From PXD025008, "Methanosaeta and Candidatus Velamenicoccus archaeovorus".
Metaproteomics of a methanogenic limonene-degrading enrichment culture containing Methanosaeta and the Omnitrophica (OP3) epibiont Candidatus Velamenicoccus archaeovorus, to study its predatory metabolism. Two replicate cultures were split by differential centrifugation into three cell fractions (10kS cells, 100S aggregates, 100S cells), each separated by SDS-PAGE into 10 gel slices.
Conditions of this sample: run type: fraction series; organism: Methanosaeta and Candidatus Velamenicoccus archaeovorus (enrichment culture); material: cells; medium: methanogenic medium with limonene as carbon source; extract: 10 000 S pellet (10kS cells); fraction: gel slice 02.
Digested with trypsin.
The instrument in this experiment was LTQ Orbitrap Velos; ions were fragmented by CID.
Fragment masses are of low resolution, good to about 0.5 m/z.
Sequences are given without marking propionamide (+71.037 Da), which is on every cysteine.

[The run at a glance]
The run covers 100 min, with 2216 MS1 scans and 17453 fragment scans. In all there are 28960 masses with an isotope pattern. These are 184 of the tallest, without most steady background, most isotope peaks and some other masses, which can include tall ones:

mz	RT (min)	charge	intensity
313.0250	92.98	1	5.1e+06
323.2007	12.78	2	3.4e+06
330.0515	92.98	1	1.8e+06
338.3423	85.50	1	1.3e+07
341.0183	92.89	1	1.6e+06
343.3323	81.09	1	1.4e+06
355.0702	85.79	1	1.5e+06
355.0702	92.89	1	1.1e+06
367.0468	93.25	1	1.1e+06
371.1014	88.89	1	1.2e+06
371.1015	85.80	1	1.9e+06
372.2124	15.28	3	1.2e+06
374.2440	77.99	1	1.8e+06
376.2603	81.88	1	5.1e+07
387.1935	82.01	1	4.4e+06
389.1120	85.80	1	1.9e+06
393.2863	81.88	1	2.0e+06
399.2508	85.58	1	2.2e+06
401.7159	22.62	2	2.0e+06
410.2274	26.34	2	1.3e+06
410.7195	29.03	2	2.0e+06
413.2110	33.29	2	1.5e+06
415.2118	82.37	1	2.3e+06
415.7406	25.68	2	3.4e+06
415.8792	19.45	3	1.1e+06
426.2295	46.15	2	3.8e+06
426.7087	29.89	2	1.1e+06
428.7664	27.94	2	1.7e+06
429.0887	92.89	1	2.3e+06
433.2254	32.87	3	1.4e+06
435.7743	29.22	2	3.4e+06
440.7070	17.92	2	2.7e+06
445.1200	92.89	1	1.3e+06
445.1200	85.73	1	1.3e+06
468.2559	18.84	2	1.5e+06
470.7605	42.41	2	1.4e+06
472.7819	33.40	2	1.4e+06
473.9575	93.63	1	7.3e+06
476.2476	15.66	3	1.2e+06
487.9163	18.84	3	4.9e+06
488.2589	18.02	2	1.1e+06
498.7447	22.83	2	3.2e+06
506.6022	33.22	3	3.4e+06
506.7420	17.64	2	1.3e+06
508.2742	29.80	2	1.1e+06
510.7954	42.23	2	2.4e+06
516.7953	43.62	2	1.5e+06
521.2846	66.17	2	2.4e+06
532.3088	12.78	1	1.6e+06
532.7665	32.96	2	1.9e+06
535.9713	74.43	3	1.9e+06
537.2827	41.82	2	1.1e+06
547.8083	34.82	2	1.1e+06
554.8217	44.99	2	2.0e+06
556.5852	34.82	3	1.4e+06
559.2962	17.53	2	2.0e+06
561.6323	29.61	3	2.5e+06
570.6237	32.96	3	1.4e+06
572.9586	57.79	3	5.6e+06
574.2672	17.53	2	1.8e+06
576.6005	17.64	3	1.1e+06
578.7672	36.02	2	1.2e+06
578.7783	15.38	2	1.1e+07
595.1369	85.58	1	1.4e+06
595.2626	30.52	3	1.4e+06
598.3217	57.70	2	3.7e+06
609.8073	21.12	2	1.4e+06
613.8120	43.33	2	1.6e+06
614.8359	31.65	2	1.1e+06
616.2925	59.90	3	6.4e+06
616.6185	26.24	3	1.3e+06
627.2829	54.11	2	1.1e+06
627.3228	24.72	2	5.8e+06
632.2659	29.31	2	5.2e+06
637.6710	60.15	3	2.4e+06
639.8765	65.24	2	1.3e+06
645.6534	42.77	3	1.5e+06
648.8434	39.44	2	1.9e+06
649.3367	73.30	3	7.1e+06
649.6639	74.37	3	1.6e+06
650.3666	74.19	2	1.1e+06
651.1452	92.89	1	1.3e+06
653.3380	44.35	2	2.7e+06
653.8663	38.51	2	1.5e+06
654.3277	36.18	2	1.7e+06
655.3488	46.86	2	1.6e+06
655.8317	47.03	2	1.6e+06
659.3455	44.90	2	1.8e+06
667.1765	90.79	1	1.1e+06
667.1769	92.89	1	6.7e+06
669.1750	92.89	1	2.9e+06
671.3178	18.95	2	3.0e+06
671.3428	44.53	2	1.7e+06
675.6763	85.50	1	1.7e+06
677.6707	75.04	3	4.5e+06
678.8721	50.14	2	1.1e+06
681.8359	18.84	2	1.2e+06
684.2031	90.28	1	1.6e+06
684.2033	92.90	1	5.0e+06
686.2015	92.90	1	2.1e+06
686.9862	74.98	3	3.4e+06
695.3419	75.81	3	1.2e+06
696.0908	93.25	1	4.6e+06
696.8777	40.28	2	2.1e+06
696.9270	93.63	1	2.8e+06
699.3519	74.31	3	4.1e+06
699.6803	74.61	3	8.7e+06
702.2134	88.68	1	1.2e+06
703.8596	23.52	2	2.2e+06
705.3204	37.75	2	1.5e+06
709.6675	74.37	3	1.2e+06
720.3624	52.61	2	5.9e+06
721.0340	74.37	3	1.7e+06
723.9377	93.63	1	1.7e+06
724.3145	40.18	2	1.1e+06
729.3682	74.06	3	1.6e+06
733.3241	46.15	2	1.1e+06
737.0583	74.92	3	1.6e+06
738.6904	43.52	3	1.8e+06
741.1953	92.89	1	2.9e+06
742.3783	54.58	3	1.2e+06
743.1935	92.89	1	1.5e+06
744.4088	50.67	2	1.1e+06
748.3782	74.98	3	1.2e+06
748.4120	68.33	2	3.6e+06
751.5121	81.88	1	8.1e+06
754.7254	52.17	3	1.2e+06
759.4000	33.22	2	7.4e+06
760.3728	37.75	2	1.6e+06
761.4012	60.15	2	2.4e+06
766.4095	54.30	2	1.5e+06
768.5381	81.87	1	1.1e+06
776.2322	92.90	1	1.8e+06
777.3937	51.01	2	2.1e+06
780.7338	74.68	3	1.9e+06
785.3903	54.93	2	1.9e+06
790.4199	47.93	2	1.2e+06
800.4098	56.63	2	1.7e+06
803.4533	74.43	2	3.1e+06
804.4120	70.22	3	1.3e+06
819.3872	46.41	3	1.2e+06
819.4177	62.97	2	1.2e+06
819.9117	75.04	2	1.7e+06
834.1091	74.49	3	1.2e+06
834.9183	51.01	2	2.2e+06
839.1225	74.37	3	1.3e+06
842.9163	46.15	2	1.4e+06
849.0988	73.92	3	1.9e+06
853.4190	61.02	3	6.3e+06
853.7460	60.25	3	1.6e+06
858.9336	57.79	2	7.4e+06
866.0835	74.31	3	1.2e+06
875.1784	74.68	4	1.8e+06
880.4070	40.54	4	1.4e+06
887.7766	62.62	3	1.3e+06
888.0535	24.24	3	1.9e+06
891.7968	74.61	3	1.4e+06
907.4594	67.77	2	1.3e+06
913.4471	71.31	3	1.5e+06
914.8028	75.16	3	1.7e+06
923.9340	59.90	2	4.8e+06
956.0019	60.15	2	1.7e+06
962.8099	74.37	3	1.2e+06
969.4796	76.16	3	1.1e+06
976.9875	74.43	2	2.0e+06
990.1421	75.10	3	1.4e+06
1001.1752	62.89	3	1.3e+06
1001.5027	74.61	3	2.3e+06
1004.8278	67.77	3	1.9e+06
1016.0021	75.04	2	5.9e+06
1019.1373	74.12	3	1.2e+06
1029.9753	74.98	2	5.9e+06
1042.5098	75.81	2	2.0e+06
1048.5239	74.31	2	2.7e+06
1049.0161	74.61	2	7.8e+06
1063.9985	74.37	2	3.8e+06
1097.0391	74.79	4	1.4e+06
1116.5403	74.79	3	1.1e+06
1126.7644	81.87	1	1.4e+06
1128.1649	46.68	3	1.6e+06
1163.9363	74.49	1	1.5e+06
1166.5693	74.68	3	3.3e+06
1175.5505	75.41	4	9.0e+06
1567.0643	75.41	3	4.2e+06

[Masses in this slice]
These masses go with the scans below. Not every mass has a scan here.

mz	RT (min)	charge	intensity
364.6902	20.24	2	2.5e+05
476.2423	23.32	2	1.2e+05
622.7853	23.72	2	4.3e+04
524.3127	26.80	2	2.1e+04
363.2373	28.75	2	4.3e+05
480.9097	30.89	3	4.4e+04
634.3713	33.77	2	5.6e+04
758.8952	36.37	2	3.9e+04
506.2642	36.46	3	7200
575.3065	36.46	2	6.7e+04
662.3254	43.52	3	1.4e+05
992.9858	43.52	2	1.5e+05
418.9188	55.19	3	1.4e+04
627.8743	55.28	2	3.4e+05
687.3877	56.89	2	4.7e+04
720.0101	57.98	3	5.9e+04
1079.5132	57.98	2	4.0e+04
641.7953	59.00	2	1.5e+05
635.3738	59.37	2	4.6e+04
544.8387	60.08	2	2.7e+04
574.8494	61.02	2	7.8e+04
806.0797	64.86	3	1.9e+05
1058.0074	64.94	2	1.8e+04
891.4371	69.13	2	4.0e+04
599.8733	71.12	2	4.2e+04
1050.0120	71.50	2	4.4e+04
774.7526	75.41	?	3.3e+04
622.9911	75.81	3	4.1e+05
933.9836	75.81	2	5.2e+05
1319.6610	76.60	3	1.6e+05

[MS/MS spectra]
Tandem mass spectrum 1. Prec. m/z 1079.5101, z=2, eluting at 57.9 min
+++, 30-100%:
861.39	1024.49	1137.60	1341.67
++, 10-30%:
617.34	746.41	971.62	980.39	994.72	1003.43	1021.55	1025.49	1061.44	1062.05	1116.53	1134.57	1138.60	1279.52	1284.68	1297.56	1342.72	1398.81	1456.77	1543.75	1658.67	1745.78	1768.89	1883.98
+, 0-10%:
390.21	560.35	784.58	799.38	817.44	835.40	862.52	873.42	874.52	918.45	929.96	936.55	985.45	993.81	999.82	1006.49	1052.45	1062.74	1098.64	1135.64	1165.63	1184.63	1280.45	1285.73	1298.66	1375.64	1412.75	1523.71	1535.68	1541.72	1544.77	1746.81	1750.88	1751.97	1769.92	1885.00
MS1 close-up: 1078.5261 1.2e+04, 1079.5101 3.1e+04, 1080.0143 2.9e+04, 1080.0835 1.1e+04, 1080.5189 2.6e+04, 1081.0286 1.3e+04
Labelled peaks: 390.21 is y3, 560.35 is y5, 617.34 is y6, 746.41 is y7, 799.38 is b8-H2O, 817.44 is b8, 861.39 is y8, 862.52 is y8 isotope, 873.42 is y16++, 929.96 is y17++, 971.62 is y18-H2O++, 980.39 is y18++, 1003.43 is b10-H2O, 1006.49 is y9-H2O, 1021.55 is b10, 1024.49 is y9, 1025.49 is y9 isotope, 1116.53 is b11-H2O, 1134.57 is b11, 1135.64 is b11 isotope, 1137.60 is y10, 1138.60 is y10 isotope, 1284.68 is y11, 1285.73 is y11 isotope, 1297.56 is b12, 1298.66 is b12 isotope, 1341.67 is y12, 1342.72 is y12 isotope, 1412.75 is b13, 1456.77 is y13, 1523.71 is b14-H2O, 1541.72 is b14, 1543.75 is y14, 1544.77 is y14 isotope, 1658.67 is y15, 1745.78 is y16, 1746.81 is y16 isotope, 1750.88 is b17-H2O, 1751.97 is b17-H2O isotope, 1768.89 is b17, 1769.92 is b17 isotope, 1883.98 is b18, 1885.00 is b18 isotope
Peptide: VVTLSDSDGFIYDEGGIDQK
Confidence: 99%
Other contenders: none found

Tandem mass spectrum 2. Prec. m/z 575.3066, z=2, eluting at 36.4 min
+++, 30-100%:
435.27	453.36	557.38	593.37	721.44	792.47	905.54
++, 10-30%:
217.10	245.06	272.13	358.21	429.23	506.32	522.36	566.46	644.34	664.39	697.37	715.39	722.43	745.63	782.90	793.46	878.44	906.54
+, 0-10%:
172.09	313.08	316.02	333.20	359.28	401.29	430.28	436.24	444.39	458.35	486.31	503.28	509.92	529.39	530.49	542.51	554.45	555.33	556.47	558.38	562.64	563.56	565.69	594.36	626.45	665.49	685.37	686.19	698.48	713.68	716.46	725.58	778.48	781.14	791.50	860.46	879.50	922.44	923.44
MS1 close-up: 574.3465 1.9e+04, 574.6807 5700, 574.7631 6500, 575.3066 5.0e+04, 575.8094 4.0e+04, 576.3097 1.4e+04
Labelled peaks: 217.10 is a2, 245.06 is b2, 272.13 is y2, 358.21 is b3, 359.28 is b3 isotope, 401.29 is a4, 429.23 is b4, 430.28 is b4 isotope, 435.27 is y3, 436.24 is y3 isotope, 453.36 is y9++, 458.35 is a5, 486.31 is b5, 506.32 is y4, 509.92 is y10++, 529.39 is a6, 557.38 is b6, 558.38 is b6 isotope, 566.46 is precursor-H2O++, 593.37 is y5, 594.36 is y5 isotope, 626.45 is b7-H2O, 644.34 is b7, 664.39 is y6, 665.49 is y6 isotope, 697.37 is b8-H2O, 698.48 is b8-H2O isotope, 715.39 is b8, 716.46 is b8 isotope, 721.44 is y7, 722.43 is y7 isotope, 792.47 is y8, 793.46 is y8 isotope, 860.46 is b9-H2O, 878.44 is b9, 879.50 is b9 isotope, 905.54 is y9, 906.54 is y9 isotope
Peptide: MILAGASAYPR
Confidence: 99%
Other contenders: none found

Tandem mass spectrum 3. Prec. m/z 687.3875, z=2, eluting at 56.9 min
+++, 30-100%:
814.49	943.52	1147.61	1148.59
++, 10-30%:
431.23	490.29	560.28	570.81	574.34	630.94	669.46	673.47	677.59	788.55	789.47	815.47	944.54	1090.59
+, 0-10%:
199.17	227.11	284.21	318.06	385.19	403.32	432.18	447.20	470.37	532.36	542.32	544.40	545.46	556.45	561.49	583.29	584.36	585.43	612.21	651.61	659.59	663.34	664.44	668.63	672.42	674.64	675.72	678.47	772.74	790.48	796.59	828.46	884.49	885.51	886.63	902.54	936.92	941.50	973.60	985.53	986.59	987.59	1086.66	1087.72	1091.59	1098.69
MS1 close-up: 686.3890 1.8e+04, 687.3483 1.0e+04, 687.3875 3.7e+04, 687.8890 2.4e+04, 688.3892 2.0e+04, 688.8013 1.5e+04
Labelled peaks: 199.17 is a2, 227.11 is b2, 284.21 is b3, 403.32 is a4, 431.23 is b4, 432.18 is b4 isotope, 490.29 is y4, 532.36 is a5, 542.32 is b5-H2O, 560.28 is b5, 574.34 is y10++, 630.94 is y11++, 814.49 is y7, 815.47 is y7 isotope, 884.49 is b8, 885.51 is b8 isotope, 943.52 is y8, 944.54 is y8 isotope, 985.53 is b9, 1090.59 is y9, 1091.59 is y9 isotope, 1098.69 is b10, 1147.61 is y10, 1148.59 is y10 isotope
Peptide: ILGFEPQVTLEK
Confidence: 99%
Other contenders: none found

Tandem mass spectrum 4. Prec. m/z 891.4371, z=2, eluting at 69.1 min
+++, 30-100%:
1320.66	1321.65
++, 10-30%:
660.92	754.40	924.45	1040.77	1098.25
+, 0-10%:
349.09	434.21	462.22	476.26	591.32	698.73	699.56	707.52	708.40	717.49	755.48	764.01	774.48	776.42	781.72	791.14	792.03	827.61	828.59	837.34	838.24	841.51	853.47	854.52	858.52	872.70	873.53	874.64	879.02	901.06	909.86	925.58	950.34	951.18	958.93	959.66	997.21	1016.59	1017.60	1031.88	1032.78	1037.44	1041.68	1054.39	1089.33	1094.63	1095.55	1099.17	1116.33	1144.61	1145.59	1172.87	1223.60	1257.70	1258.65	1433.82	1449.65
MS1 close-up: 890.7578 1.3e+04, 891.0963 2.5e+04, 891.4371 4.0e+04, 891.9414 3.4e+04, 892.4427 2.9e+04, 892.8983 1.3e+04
Labelled peaks: 349.09 is b3, 434.21 is a4, 462.22 is b4, 660.92 is y12++, 717.49 is y13++ or a7, 774.48 is y14++, 837.34 is y7, 841.51 is b8-NH3, 858.52 is b8, 924.45 is y8, 925.58 is y8 isotope, 1094.63 is y10, 1095.55 is y10 isotope, 1223.60 is y11, 1320.66 is y12, 1321.65 is y12 isotope, 1433.82 is y13, 1449.65 is b13
Peptide: SFNLPEGLSEFEVASR
Confidence: 99%
Other contenders: none found

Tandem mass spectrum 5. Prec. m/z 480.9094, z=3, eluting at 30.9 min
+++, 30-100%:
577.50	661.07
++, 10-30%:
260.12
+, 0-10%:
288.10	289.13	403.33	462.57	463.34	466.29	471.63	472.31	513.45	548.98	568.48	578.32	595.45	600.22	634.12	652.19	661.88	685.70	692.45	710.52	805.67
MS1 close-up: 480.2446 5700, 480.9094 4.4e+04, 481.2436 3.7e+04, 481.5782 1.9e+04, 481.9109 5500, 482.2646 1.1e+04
Labelled peaks: 260.12 is a2, 288.10 is b2, 548.98 is y9++, 568.48 is y10-H2O++, 577.50 is y10++, 634.12 is y11++, 710.52 is y5
Peptide: CIGATTLDEYRK
Confidence: 99%
Other contenders: none found

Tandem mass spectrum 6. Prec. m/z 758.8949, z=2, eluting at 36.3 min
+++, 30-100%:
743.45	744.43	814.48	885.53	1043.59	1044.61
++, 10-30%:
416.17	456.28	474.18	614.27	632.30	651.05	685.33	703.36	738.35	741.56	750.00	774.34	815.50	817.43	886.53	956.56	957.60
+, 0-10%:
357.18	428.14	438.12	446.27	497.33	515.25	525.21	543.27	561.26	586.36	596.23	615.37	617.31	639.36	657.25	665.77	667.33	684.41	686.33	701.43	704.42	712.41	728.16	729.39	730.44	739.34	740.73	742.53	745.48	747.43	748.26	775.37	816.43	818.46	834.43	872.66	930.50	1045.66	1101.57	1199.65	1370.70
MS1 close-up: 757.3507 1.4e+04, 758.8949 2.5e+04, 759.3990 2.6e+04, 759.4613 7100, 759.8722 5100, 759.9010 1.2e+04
Labelled peaks: 357.18 is b4-H2O, 446.27 is a5, 456.28 is b5-H2O, 474.18 is b5, 543.27 is b6-H2O, 561.26 is b6, 614.27 is b7-H2O, 615.37 is b7-H2O isotope, 632.30 is b7, 651.05 is y14++, 685.33 is b8-H2O, 686.33 is b8-H2O isotope, 703.36 is b8, 704.42 is b8 isotope, 743.45 is y7, 744.43 is y7 isotope, 750.00 is precursor-H2O++, 774.34 is b9, 775.37 is b9 isotope, 814.48 is y8, 815.50 is y8 isotope, 885.53 is y9, 886.53 is y9 isotope, 930.50 is a11, 956.56 is y10, 957.60 is y10 isotope, 1043.59 is y11, 1044.61 is y11 isotope, 1199.65 is y13, 1370.70 is b15
Peptide: SETGVSAAAPSVEALK
Confidence: 99%
Other contenders: none found

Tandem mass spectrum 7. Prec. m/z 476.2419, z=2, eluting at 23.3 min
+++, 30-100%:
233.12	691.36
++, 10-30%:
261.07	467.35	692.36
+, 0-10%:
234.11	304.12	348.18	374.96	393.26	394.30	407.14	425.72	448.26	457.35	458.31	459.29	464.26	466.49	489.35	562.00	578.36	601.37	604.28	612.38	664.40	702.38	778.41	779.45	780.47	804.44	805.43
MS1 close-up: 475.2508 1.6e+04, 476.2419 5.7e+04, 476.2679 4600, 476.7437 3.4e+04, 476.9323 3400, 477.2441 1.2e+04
Labelled peaks: 233.12 is a2, 261.07 is b2, 467.35 is precursor-H2O++, 604.28 is y5, 691.36 is y6, 692.36 is y6 isotope
Peptide: FISDDQVK
Confidence: 99%
Other contenders: none found

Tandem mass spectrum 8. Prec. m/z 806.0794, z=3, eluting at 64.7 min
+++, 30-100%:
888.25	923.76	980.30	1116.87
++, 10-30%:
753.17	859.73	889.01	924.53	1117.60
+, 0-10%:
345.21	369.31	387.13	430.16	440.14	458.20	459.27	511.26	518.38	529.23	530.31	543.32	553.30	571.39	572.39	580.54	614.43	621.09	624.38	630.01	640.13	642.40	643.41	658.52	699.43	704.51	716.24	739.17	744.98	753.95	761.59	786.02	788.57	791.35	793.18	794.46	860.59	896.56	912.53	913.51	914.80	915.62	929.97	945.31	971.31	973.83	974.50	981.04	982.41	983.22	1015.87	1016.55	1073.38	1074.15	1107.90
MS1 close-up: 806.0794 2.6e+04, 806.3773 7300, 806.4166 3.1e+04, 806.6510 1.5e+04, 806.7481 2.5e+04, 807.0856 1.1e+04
Labelled peaks: 458.20 is b5, 459.27 is b5 isotope, 553.30 is b6-H2O, 571.39 is b6, 572.39 is b6 isotope, 624.38 is b7-H2O, 642.40 is b7, 643.41 is b7 isotope, 753.17 is y13++, 859.73 is y15++, 888.25 is y16++, 912.53 is b10, 913.51 is b10 isotope, 923.76 is y17++, 980.30 is y18++, 1015.87 is y19++, 1116.87 is y21++
Peptide: AISDAIAGNVPEGFELKELEGEK
Confidence: 99%
Other contenders: none found

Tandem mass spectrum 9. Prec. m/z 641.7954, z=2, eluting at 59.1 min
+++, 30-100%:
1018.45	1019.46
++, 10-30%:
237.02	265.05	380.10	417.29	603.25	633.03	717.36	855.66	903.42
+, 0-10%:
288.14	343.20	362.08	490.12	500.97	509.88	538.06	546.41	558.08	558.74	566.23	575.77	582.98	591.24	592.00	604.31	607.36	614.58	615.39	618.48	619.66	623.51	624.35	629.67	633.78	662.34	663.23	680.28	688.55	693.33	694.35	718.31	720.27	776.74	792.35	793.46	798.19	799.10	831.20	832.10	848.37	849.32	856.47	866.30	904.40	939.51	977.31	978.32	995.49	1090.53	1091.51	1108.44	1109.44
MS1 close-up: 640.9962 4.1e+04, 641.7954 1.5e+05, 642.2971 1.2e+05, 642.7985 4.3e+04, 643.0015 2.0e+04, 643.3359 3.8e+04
Labelled peaks: 237.02 is a2, 265.05 is b2, 288.14 is y2, 362.08 is b3-H2O, 380.10 is b3, 417.29 is y3, 509.88 is y7++, 566.23 is b4, 591.24 is y8++, 603.25 is y4, 604.31 is y4 isotope, 633.03 is precursor-H2O++, 663.23 is b5-NH3, 680.28 is b5, 717.36 is y5, 718.31 is y5 isotope, 848.37 is b6-H2O, 849.32 is b6-NH3, 866.30 is b6, 903.42 is y6, 904.40 is y6 isotope, 977.31 is b7-H2O, 978.32 is b7-NH3, 995.49 is b7, 1018.45 is y7, 1019.46 is y7 isotope, 1091.51 is b8-NH3, 1108.44 is b8, 1109.44 is b8 isotope
Peptide: TYDWNWELR
Confidence: 99%
Other contenders: none found

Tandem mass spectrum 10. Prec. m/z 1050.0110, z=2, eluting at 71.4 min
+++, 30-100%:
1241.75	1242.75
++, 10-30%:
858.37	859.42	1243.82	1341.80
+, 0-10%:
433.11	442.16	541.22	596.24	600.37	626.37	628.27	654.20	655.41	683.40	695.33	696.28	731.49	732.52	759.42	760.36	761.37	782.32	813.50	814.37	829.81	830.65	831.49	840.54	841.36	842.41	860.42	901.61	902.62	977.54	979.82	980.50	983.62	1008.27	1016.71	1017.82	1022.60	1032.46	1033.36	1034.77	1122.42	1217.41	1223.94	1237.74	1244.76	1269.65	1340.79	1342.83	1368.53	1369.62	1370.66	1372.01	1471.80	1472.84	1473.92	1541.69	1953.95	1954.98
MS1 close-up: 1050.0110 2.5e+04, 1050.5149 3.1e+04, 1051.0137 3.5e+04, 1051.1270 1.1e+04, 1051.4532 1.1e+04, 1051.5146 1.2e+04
Labelled peaks: 731.49 is y7, 759.42 is b5, 813.50 is y8-NH3, 829.81 is y15++, 830.65 is y8, 831.49 is y8 isotope, 840.54 is b6-H2O, 841.36 is b6-NH3, 842.41 is b6-NH3 isotope, 858.37 is b6, 1241.75 is y12, 1340.79 is y13
Peptide: YYDWMVPQDAVGDSVLIK
Confidence: 90%
Other contenders: none found

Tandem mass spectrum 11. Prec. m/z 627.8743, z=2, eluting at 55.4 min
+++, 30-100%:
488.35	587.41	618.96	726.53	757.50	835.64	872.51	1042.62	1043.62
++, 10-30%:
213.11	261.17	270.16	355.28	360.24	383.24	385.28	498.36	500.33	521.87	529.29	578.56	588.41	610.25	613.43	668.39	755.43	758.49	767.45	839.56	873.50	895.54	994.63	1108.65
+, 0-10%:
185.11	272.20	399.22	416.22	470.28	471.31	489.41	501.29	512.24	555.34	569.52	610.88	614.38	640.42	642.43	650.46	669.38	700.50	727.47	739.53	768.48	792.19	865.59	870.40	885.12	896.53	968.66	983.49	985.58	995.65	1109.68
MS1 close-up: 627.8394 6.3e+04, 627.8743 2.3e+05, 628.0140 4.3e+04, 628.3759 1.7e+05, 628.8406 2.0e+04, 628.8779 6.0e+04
Labelled peaks: 185.11 is a2, 213.11 is b2, 261.17 is y2, 270.16 is b3, 355.28 is a4, 360.24 is y3, 383.24 is b4, 471.31 is y4-NH3, 488.35 is y4, 489.41 is y4 isotope, 498.36 is b5, 521.87 is y10++, 555.34 is b6, 578.56 is y11++, 587.41 is y5, 588.41 is y5 isotope, 618.96 is precursor-H2O++, 640.42 is a7, 650.46 is b7-H2O, 668.39 is b7, 669.38 is b7 isotope, 700.50 is y6, 757.50 is y7, 758.49 is y7 isotope, 767.45 is b8, 768.48 is b8 isotope, 872.51 is y8, 873.50 is y8 isotope, 895.54 is b9, 896.53 is b9 isotope, 968.66 is y9-NH3, 985.58 is y9, 994.63 is b10, 995.65 is b10 isotope, 1042.62 is y10, 1043.62 is y10 isotope, 1108.65 is b11, 1109.68 is b11 isotope
Peptide: VLGLDGIVQVNK
Confidence: 99%
Other contenders: none found

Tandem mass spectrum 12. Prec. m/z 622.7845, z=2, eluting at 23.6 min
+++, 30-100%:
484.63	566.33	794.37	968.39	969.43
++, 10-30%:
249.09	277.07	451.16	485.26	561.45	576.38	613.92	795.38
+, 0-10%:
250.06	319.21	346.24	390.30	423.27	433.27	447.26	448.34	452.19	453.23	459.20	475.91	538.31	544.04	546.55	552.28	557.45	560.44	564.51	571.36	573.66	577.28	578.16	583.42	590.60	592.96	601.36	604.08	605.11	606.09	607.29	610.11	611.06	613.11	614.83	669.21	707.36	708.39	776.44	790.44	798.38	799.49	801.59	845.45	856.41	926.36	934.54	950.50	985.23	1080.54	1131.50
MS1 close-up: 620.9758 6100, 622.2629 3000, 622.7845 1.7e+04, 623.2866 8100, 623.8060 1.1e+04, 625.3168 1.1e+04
Labelled peaks: 249.09 is a2, 277.07 is b2, 319.21 is y3, 423.27 is a3, 433.27 is b3-H2O, 447.26 is y5, 448.34 is y5 isotope, 451.16 is b3, 452.19 is b3 isotope, 484.63 is y9++, 538.31 is b4, 566.33 is y10++, 576.38 is y6, 577.28 is y6 isotope, 613.92 is precursor-H2O++, 669.21 is b5, 707.36 is y7, 708.39 is y7 isotope, 776.44 is y8-H2O, 794.37 is y8, 795.38 is y8 isotope, 798.38 is b6, 799.49 is b6 isotope, 926.36 is b8, 950.50 is y9-H2O, 968.39 is y9, 969.43 is y9 isotope, 1131.50 is y10
Peptide: IYCSMEGATAK
Confidence: 99%
Other contenders: none found

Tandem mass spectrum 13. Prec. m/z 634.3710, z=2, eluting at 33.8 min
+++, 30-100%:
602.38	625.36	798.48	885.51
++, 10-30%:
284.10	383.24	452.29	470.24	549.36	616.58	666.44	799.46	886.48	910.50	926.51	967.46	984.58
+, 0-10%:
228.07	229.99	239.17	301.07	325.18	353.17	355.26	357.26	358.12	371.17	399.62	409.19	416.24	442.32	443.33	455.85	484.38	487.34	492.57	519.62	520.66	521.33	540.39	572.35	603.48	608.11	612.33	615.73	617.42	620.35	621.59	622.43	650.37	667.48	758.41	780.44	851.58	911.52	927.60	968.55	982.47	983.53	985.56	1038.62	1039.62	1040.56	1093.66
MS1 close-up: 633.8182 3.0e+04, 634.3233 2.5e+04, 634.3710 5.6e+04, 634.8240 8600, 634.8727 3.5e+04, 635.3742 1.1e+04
Labelled peaks: 284.10 is b3, 355.26 is a4, 383.24 is b4, 442.32 is a5, 443.33 is y8++, 452.29 is b5-H2O, 470.24 is b5, 487.34 is y4-H2O, 549.36 is b6-H2O or y10++, 602.38 is y5, 603.48 is y5 isotope, 625.36 is precursor-H2O++, 666.44 is b7, 667.48 is b7 isotope, 780.44 is y7-H2O, 798.48 is y7, 799.46 is y7 isotope, 885.51 is y8, 886.48 is y8 isotope, 967.46 is y9-NH3, 968.55 is y9-NH3 isotope, 984.58 is y9, 985.56 is y9 isotope, 1093.66 is b11
Peptide: VAIVSPVPQTTR
Confidence: 99%
Other contenders: none found

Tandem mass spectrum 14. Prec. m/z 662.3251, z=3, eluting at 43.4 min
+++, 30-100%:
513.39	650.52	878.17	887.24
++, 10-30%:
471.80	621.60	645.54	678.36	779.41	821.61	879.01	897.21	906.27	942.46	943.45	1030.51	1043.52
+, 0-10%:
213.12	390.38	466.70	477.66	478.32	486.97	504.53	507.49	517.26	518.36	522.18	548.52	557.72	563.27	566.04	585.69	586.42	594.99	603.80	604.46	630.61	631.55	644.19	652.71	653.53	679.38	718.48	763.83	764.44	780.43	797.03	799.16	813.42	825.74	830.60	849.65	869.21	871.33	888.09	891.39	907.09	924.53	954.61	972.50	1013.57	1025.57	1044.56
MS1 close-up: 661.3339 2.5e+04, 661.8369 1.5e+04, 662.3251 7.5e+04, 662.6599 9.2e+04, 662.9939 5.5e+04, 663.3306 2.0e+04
Labelled peaks: 213.12 is b2, 471.80 is y7++, 513.39 is b11-H2O++, 557.72 is y9++, 563.27 is y4, 603.80 is b12++, 621.60 is y11++, 645.54 is b13-H2O++, 678.36 is y5, 679.38 is y5 isotope, 779.41 is y6, 780.43 is y6 isotope, 821.61 is y15-H2O++, 830.60 is y15++, 878.17 is y16-H2O++, 887.24 is y16++, 897.21 is b17-H2O++, 906.27 is b17++, 924.53 is y7-H2O, 942.46 is y7, 972.50 is b10, 1013.57 is y8, 1025.57 is b11-H2O, 1043.52 is b11, 1044.56 is b11 isotope
Peptide: VIIDNTSGATAYTDCTIR
Confidence: 99%
Other contenders: none found

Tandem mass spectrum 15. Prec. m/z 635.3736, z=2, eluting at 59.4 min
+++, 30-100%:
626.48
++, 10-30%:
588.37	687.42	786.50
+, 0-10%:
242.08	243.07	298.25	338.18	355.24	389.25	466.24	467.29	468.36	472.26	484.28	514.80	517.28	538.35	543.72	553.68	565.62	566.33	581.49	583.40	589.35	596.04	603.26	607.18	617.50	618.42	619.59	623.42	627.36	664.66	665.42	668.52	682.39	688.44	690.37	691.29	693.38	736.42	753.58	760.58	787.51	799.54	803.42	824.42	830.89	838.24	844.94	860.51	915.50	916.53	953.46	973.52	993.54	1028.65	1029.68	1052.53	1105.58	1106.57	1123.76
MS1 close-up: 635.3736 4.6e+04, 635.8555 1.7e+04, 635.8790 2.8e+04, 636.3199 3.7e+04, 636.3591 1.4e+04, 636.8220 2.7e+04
Labelled peaks: 243.07 is y2-NH3, 467.29 is b4-NH3, 468.36 is b4-NH3 isotope, 517.28 is y4, 566.33 is b5-NH3, 588.37 is y5, 589.35 is y5 isotope, 626.48 is precursor-H2O++, 665.42 is b6-NH3, 687.42 is y6, 688.44 is y6 isotope, 786.50 is y7, 787.51 is y7 isotope, 915.50 is y8, 916.53 is y8 isotope, 1028.65 is y9, 1029.68 is y9 isotope
Peptide: QILEVVAQELK
Confidence: 99%
Other contenders: none found

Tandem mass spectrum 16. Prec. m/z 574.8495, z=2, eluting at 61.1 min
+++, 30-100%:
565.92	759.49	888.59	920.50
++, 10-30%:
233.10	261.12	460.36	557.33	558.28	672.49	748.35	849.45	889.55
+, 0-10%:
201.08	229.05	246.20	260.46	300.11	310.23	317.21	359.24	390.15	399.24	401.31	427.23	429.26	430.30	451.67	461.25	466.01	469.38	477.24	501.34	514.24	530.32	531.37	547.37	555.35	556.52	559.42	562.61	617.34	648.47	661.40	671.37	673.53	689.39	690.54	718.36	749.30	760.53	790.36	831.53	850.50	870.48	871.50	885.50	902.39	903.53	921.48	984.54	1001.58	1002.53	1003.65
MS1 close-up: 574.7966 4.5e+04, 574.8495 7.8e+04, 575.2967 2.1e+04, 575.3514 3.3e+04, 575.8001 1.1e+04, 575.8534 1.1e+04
Labelled peaks: 233.10 is a2, 246.20 is y2, 261.12 is b2, 359.24 is y3, 390.15 is b3, 460.36 is y4, 461.25 is y4 isotope, 477.24 is b4, 501.34 is y9++, 555.35 is y5-H2O, 558.28 is b5-H2O, 559.42 is b5-H2O isotope, 565.92 is precursor-H2O++, 661.40 is a6, 671.37 is b6-H2O, 672.49 is y6, 673.53 is y6 isotope, 689.39 is b6, 759.49 is y7, 760.53 is y7 isotope, 790.36 is b7, 870.48 is y8-H2O, 885.50 is b8-H2O, 888.59 is y8, 889.55 is y8 isotope, 903.53 is b8, 1001.58 is y9, 1002.53 is b9, 1003.65 is b9 isotope
Peptide: FLESVITIVK
Confidence: 99%
Other contenders: none found

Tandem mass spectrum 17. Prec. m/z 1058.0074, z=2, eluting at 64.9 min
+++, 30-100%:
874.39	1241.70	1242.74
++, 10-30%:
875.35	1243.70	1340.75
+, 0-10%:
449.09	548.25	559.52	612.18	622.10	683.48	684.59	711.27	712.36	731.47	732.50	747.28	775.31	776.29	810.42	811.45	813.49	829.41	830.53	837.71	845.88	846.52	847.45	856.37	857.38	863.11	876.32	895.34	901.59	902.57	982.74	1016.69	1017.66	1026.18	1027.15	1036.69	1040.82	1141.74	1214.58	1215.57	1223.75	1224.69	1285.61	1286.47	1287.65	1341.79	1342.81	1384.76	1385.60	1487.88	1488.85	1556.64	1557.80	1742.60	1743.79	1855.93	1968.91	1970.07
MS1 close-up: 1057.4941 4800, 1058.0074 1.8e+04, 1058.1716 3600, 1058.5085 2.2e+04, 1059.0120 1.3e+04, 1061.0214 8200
Against scan 10, this peptide measures about 15.99 Da heavier. Shared peaks include that scan's y7, y8, y12 and y13. Moved by the same mass, divided by the ion's charge: scan 10's b5 to 775.31, b6 to 874.39, y15++ to 837.71.
Labelled peaks: 559.52 is y5, 731.47 is y7, 732.50 is y7 isotope, 775.31 is b5, 776.29 is b5 isotope, 813.49 is y8-NH3, 830.53 is y8, 837.71 is y15++, 846.52 is a6, 856.37 is b6-H2O, 874.39 is b6, 875.35 is b6 isotope, 901.59 is y9, 902.57 is y9 isotope, 1016.69 is y10, 1214.58 is b9, 1223.75 is y12-H2O, 1241.70 is y12, 1242.74 is y12 isotope, 1285.61 is b10, 1286.47 is b10 isotope, 1340.75 is y13, 1341.79 is y13 isotope, 1384.76 is b11, 1385.60 is b11 isotope, 1487.88 is y14, 1488.85 is y14 isotope, 1556.64 is b13, 1557.80 is b13 isotope, 1855.93 is b16, 1968.91 is b17
Peptide: YYDWM[+15.9949]VPQDAVGDSVLIK
Confidence: 99%
Other contenders: none found

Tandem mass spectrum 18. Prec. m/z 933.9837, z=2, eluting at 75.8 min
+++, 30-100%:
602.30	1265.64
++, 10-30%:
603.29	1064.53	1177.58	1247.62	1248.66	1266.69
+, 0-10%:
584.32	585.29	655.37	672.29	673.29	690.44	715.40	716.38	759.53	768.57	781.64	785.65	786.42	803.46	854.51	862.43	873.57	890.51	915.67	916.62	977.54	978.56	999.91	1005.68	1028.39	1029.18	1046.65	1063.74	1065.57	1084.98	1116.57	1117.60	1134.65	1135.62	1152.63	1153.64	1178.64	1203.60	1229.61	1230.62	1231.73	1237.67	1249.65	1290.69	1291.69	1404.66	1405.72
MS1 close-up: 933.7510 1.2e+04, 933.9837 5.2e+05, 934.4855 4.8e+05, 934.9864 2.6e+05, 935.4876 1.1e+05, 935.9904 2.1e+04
Labelled peaks: 585.29 is y5-NH3, 602.30 is y5, 603.29 is y5 isotope, 673.29 is b6-NH3, 690.44 is b6, 715.40 is y6, 716.38 is y6 isotope, 786.42 is b7-NH3, 803.46 is b7, 862.43 is y7, 890.51 is b8, 1064.53 is y9, 1065.57 is y9 isotope, 1134.65 is b10-H2O, 1152.63 is b10, 1153.64 is b10 isotope, 1177.58 is y10, 1178.64 is y10 isotope, 1237.67 is a11, 1247.62 is b11-H2O, 1265.64 is b11, 1266.69 is b11 isotope, 1290.69 is y11, 1291.69 is y11 isotope, 1404.66 is y12, 1405.72 is y12 isotope
Peptide: TTFLNILSDFIPSNER
Confidence: 99%
Other contenders: none found

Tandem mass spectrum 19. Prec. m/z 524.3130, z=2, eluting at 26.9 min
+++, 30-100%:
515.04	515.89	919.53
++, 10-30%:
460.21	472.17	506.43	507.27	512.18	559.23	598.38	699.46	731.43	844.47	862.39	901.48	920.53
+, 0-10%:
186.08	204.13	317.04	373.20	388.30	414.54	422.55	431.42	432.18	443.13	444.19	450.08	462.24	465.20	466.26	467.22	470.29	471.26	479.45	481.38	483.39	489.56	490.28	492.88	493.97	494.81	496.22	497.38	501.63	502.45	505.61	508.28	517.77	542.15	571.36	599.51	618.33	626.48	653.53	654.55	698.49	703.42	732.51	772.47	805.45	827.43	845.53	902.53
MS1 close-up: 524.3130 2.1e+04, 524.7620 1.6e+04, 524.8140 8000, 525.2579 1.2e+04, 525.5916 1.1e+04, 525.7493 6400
Labelled peaks: 204.13 is y2, 388.30 is y4, 432.18 is b4-H2O, 460.21 is y9++, 515.04 is precursor-H2O++, 598.38 is y6, 599.51 is y6 isotope, 699.46 is y7, 703.42 is a7, 731.43 is b7, 732.51 is b7 isotope, 827.43 is b8-NH3, 844.47 is b8, 845.53 is b8 isotope, 862.39 is y8, 901.48 is b9, 919.53 is y9, 920.53 is y9 isotope
Peptide: KGYTPLALGK
Confidence: 99%
Other contenders: none found

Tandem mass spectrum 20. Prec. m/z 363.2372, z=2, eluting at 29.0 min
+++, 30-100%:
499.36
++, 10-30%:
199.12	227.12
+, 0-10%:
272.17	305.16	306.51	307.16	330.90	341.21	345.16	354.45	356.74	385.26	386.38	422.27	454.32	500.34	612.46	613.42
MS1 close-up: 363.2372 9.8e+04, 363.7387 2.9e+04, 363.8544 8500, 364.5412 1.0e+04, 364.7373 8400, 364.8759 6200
Labelled peaks: 272.17 is y2, 341.21 is b4, 354.45 is precursor-H2O++, 385.26 is y3, 454.32 is b5
Peptide: GAIVLPR
Confidence: 40%
Other contenders: none found

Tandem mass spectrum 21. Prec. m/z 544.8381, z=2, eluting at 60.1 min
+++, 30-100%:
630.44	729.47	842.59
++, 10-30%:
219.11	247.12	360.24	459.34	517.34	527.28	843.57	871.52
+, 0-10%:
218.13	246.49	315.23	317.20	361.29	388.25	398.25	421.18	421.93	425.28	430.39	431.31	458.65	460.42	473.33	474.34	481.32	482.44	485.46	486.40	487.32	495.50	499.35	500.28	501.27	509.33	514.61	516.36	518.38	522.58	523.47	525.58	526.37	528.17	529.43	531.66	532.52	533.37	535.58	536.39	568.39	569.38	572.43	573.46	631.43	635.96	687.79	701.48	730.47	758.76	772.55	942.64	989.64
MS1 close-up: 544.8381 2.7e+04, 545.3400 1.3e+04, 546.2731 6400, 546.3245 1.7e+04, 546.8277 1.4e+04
Labelled peaks: 218.13 is y2, 219.11 is a2, 247.12 is b2, 317.20 is y3, 360.24 is b3, 361.29 is b3 isotope, 388.25 is y4, 421.93 is y8++, 431.31 is a4, 459.34 is b4, 460.42 is b4 isotope, 495.50 is y9++, 499.35 is y5-H2O, 517.34 is y5, 518.38 is y5 isotope, 572.43 is b5, 573.46 is b5 isotope, 630.44 is y6, 631.43 is y6 isotope, 701.48 is b6, 729.47 is y7, 730.47 is y7 isotope, 772.55 is b7, 842.59 is y8, 843.57 is y8 isotope, 871.52 is b8, 942.64 is b9, 989.64 is y9
Peptide: VFLVLEAVAK
Confidence: 99%
Other contenders: none found

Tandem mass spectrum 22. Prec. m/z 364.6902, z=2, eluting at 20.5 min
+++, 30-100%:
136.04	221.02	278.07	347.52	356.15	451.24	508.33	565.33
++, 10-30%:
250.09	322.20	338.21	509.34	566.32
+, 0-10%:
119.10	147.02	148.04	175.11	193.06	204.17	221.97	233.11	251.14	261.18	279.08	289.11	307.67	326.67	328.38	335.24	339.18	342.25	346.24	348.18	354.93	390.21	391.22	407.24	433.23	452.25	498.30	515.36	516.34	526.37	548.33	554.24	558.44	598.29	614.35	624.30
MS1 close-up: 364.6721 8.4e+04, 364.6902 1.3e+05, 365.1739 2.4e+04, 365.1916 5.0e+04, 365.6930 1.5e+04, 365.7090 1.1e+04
Labelled peaks: nothing assigned
Peptide: no peptide assigned

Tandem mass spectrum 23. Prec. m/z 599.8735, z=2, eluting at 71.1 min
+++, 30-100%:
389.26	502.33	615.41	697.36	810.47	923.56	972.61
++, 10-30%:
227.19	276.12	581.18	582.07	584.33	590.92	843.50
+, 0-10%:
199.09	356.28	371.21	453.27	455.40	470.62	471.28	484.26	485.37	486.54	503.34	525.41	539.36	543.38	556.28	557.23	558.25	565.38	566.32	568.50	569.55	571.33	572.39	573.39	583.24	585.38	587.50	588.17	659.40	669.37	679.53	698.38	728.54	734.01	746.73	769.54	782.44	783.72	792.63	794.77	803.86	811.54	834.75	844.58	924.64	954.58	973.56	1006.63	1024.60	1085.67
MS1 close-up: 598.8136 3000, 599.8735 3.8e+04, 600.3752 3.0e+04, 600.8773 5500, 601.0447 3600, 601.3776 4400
Labelled peaks: 199.09 is a2, 227.19 is b2, 276.12 is y2, 356.28 is b3, 371.21 is y3-H2O, 389.26 is y3, 453.27 is b4-H2O, 471.28 is b4, 484.26 is y4-H2O, 485.37 is y4-NH3, 502.33 is y4, 503.34 is y4 isotope, 543.38 is y9++, 566.32 is b5-H2O, 584.33 is b5, 585.38 is b5 isotope, 590.92 is precursor-H2O++, 615.41 is y5, 669.37 is a6, 679.53 is b6-H2O, 697.36 is b6, 698.38 is b6 isotope, 728.54 is y6, 792.63 is b7-H2O, 810.47 is b7, 811.54 is b7 isotope, 843.50 is y7, 844.58 is y7 isotope, 923.56 is b8, 924.64 is b8 isotope, 954.58 is y8-H2O, 972.61 is y8, 973.56 is y8 isotope, 1006.63 is b9-H2O, 1024.60 is b9, 1085.67 is y9
Peptide: IIEDLLLLTR
Confidence: 99%
Other contenders: none found

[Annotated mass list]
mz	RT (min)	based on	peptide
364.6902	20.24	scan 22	not assigned
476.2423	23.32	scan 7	FISDDQVK
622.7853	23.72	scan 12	IYCSMEGATAK
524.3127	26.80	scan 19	KGYTPLALGK
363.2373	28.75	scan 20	GAIVLPR (only a guess)
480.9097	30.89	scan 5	CIGATTLDEYRK
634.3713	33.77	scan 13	VAIVSPVPQTTR
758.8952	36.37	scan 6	SETGVSAAAPSVEALK
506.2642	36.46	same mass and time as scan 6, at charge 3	SETGVSAAAPSVEALK
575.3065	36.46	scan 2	MILAGASAYPR
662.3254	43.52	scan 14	VIIDNTSGATAYTDCTIR
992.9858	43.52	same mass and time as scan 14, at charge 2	VIIDNTSGATAYTDCTIR
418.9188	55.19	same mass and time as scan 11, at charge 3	VLGLDGIVQVNK
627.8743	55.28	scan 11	VLGLDGIVQVNK
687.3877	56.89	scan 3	ILGFEPQVTLEK
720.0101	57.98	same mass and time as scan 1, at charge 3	VVTLSDSDGFIYDEGGIDQK
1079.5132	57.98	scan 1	VVTLSDSDGFIYDEGGIDQK
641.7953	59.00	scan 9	TYDWNWELR
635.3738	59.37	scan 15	QILEVVAQELK
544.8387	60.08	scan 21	VFLVLEAVAK
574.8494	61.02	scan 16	FLESVITIVK
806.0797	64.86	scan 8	AISDAIAGNVPEGFELKELEGEK
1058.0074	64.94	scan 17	YYDWM[+15.9949]VPQDAVGDSVLIK
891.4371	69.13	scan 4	SFNLPEGLSEFEVASR
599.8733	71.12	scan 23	IIEDLLLLTR
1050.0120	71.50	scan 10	YYDWMVPQDAVGDSVLIK
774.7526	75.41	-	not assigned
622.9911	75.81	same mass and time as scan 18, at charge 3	TTFLNILSDFIPSNER
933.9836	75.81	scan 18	TTFLNILSDFIPSNER
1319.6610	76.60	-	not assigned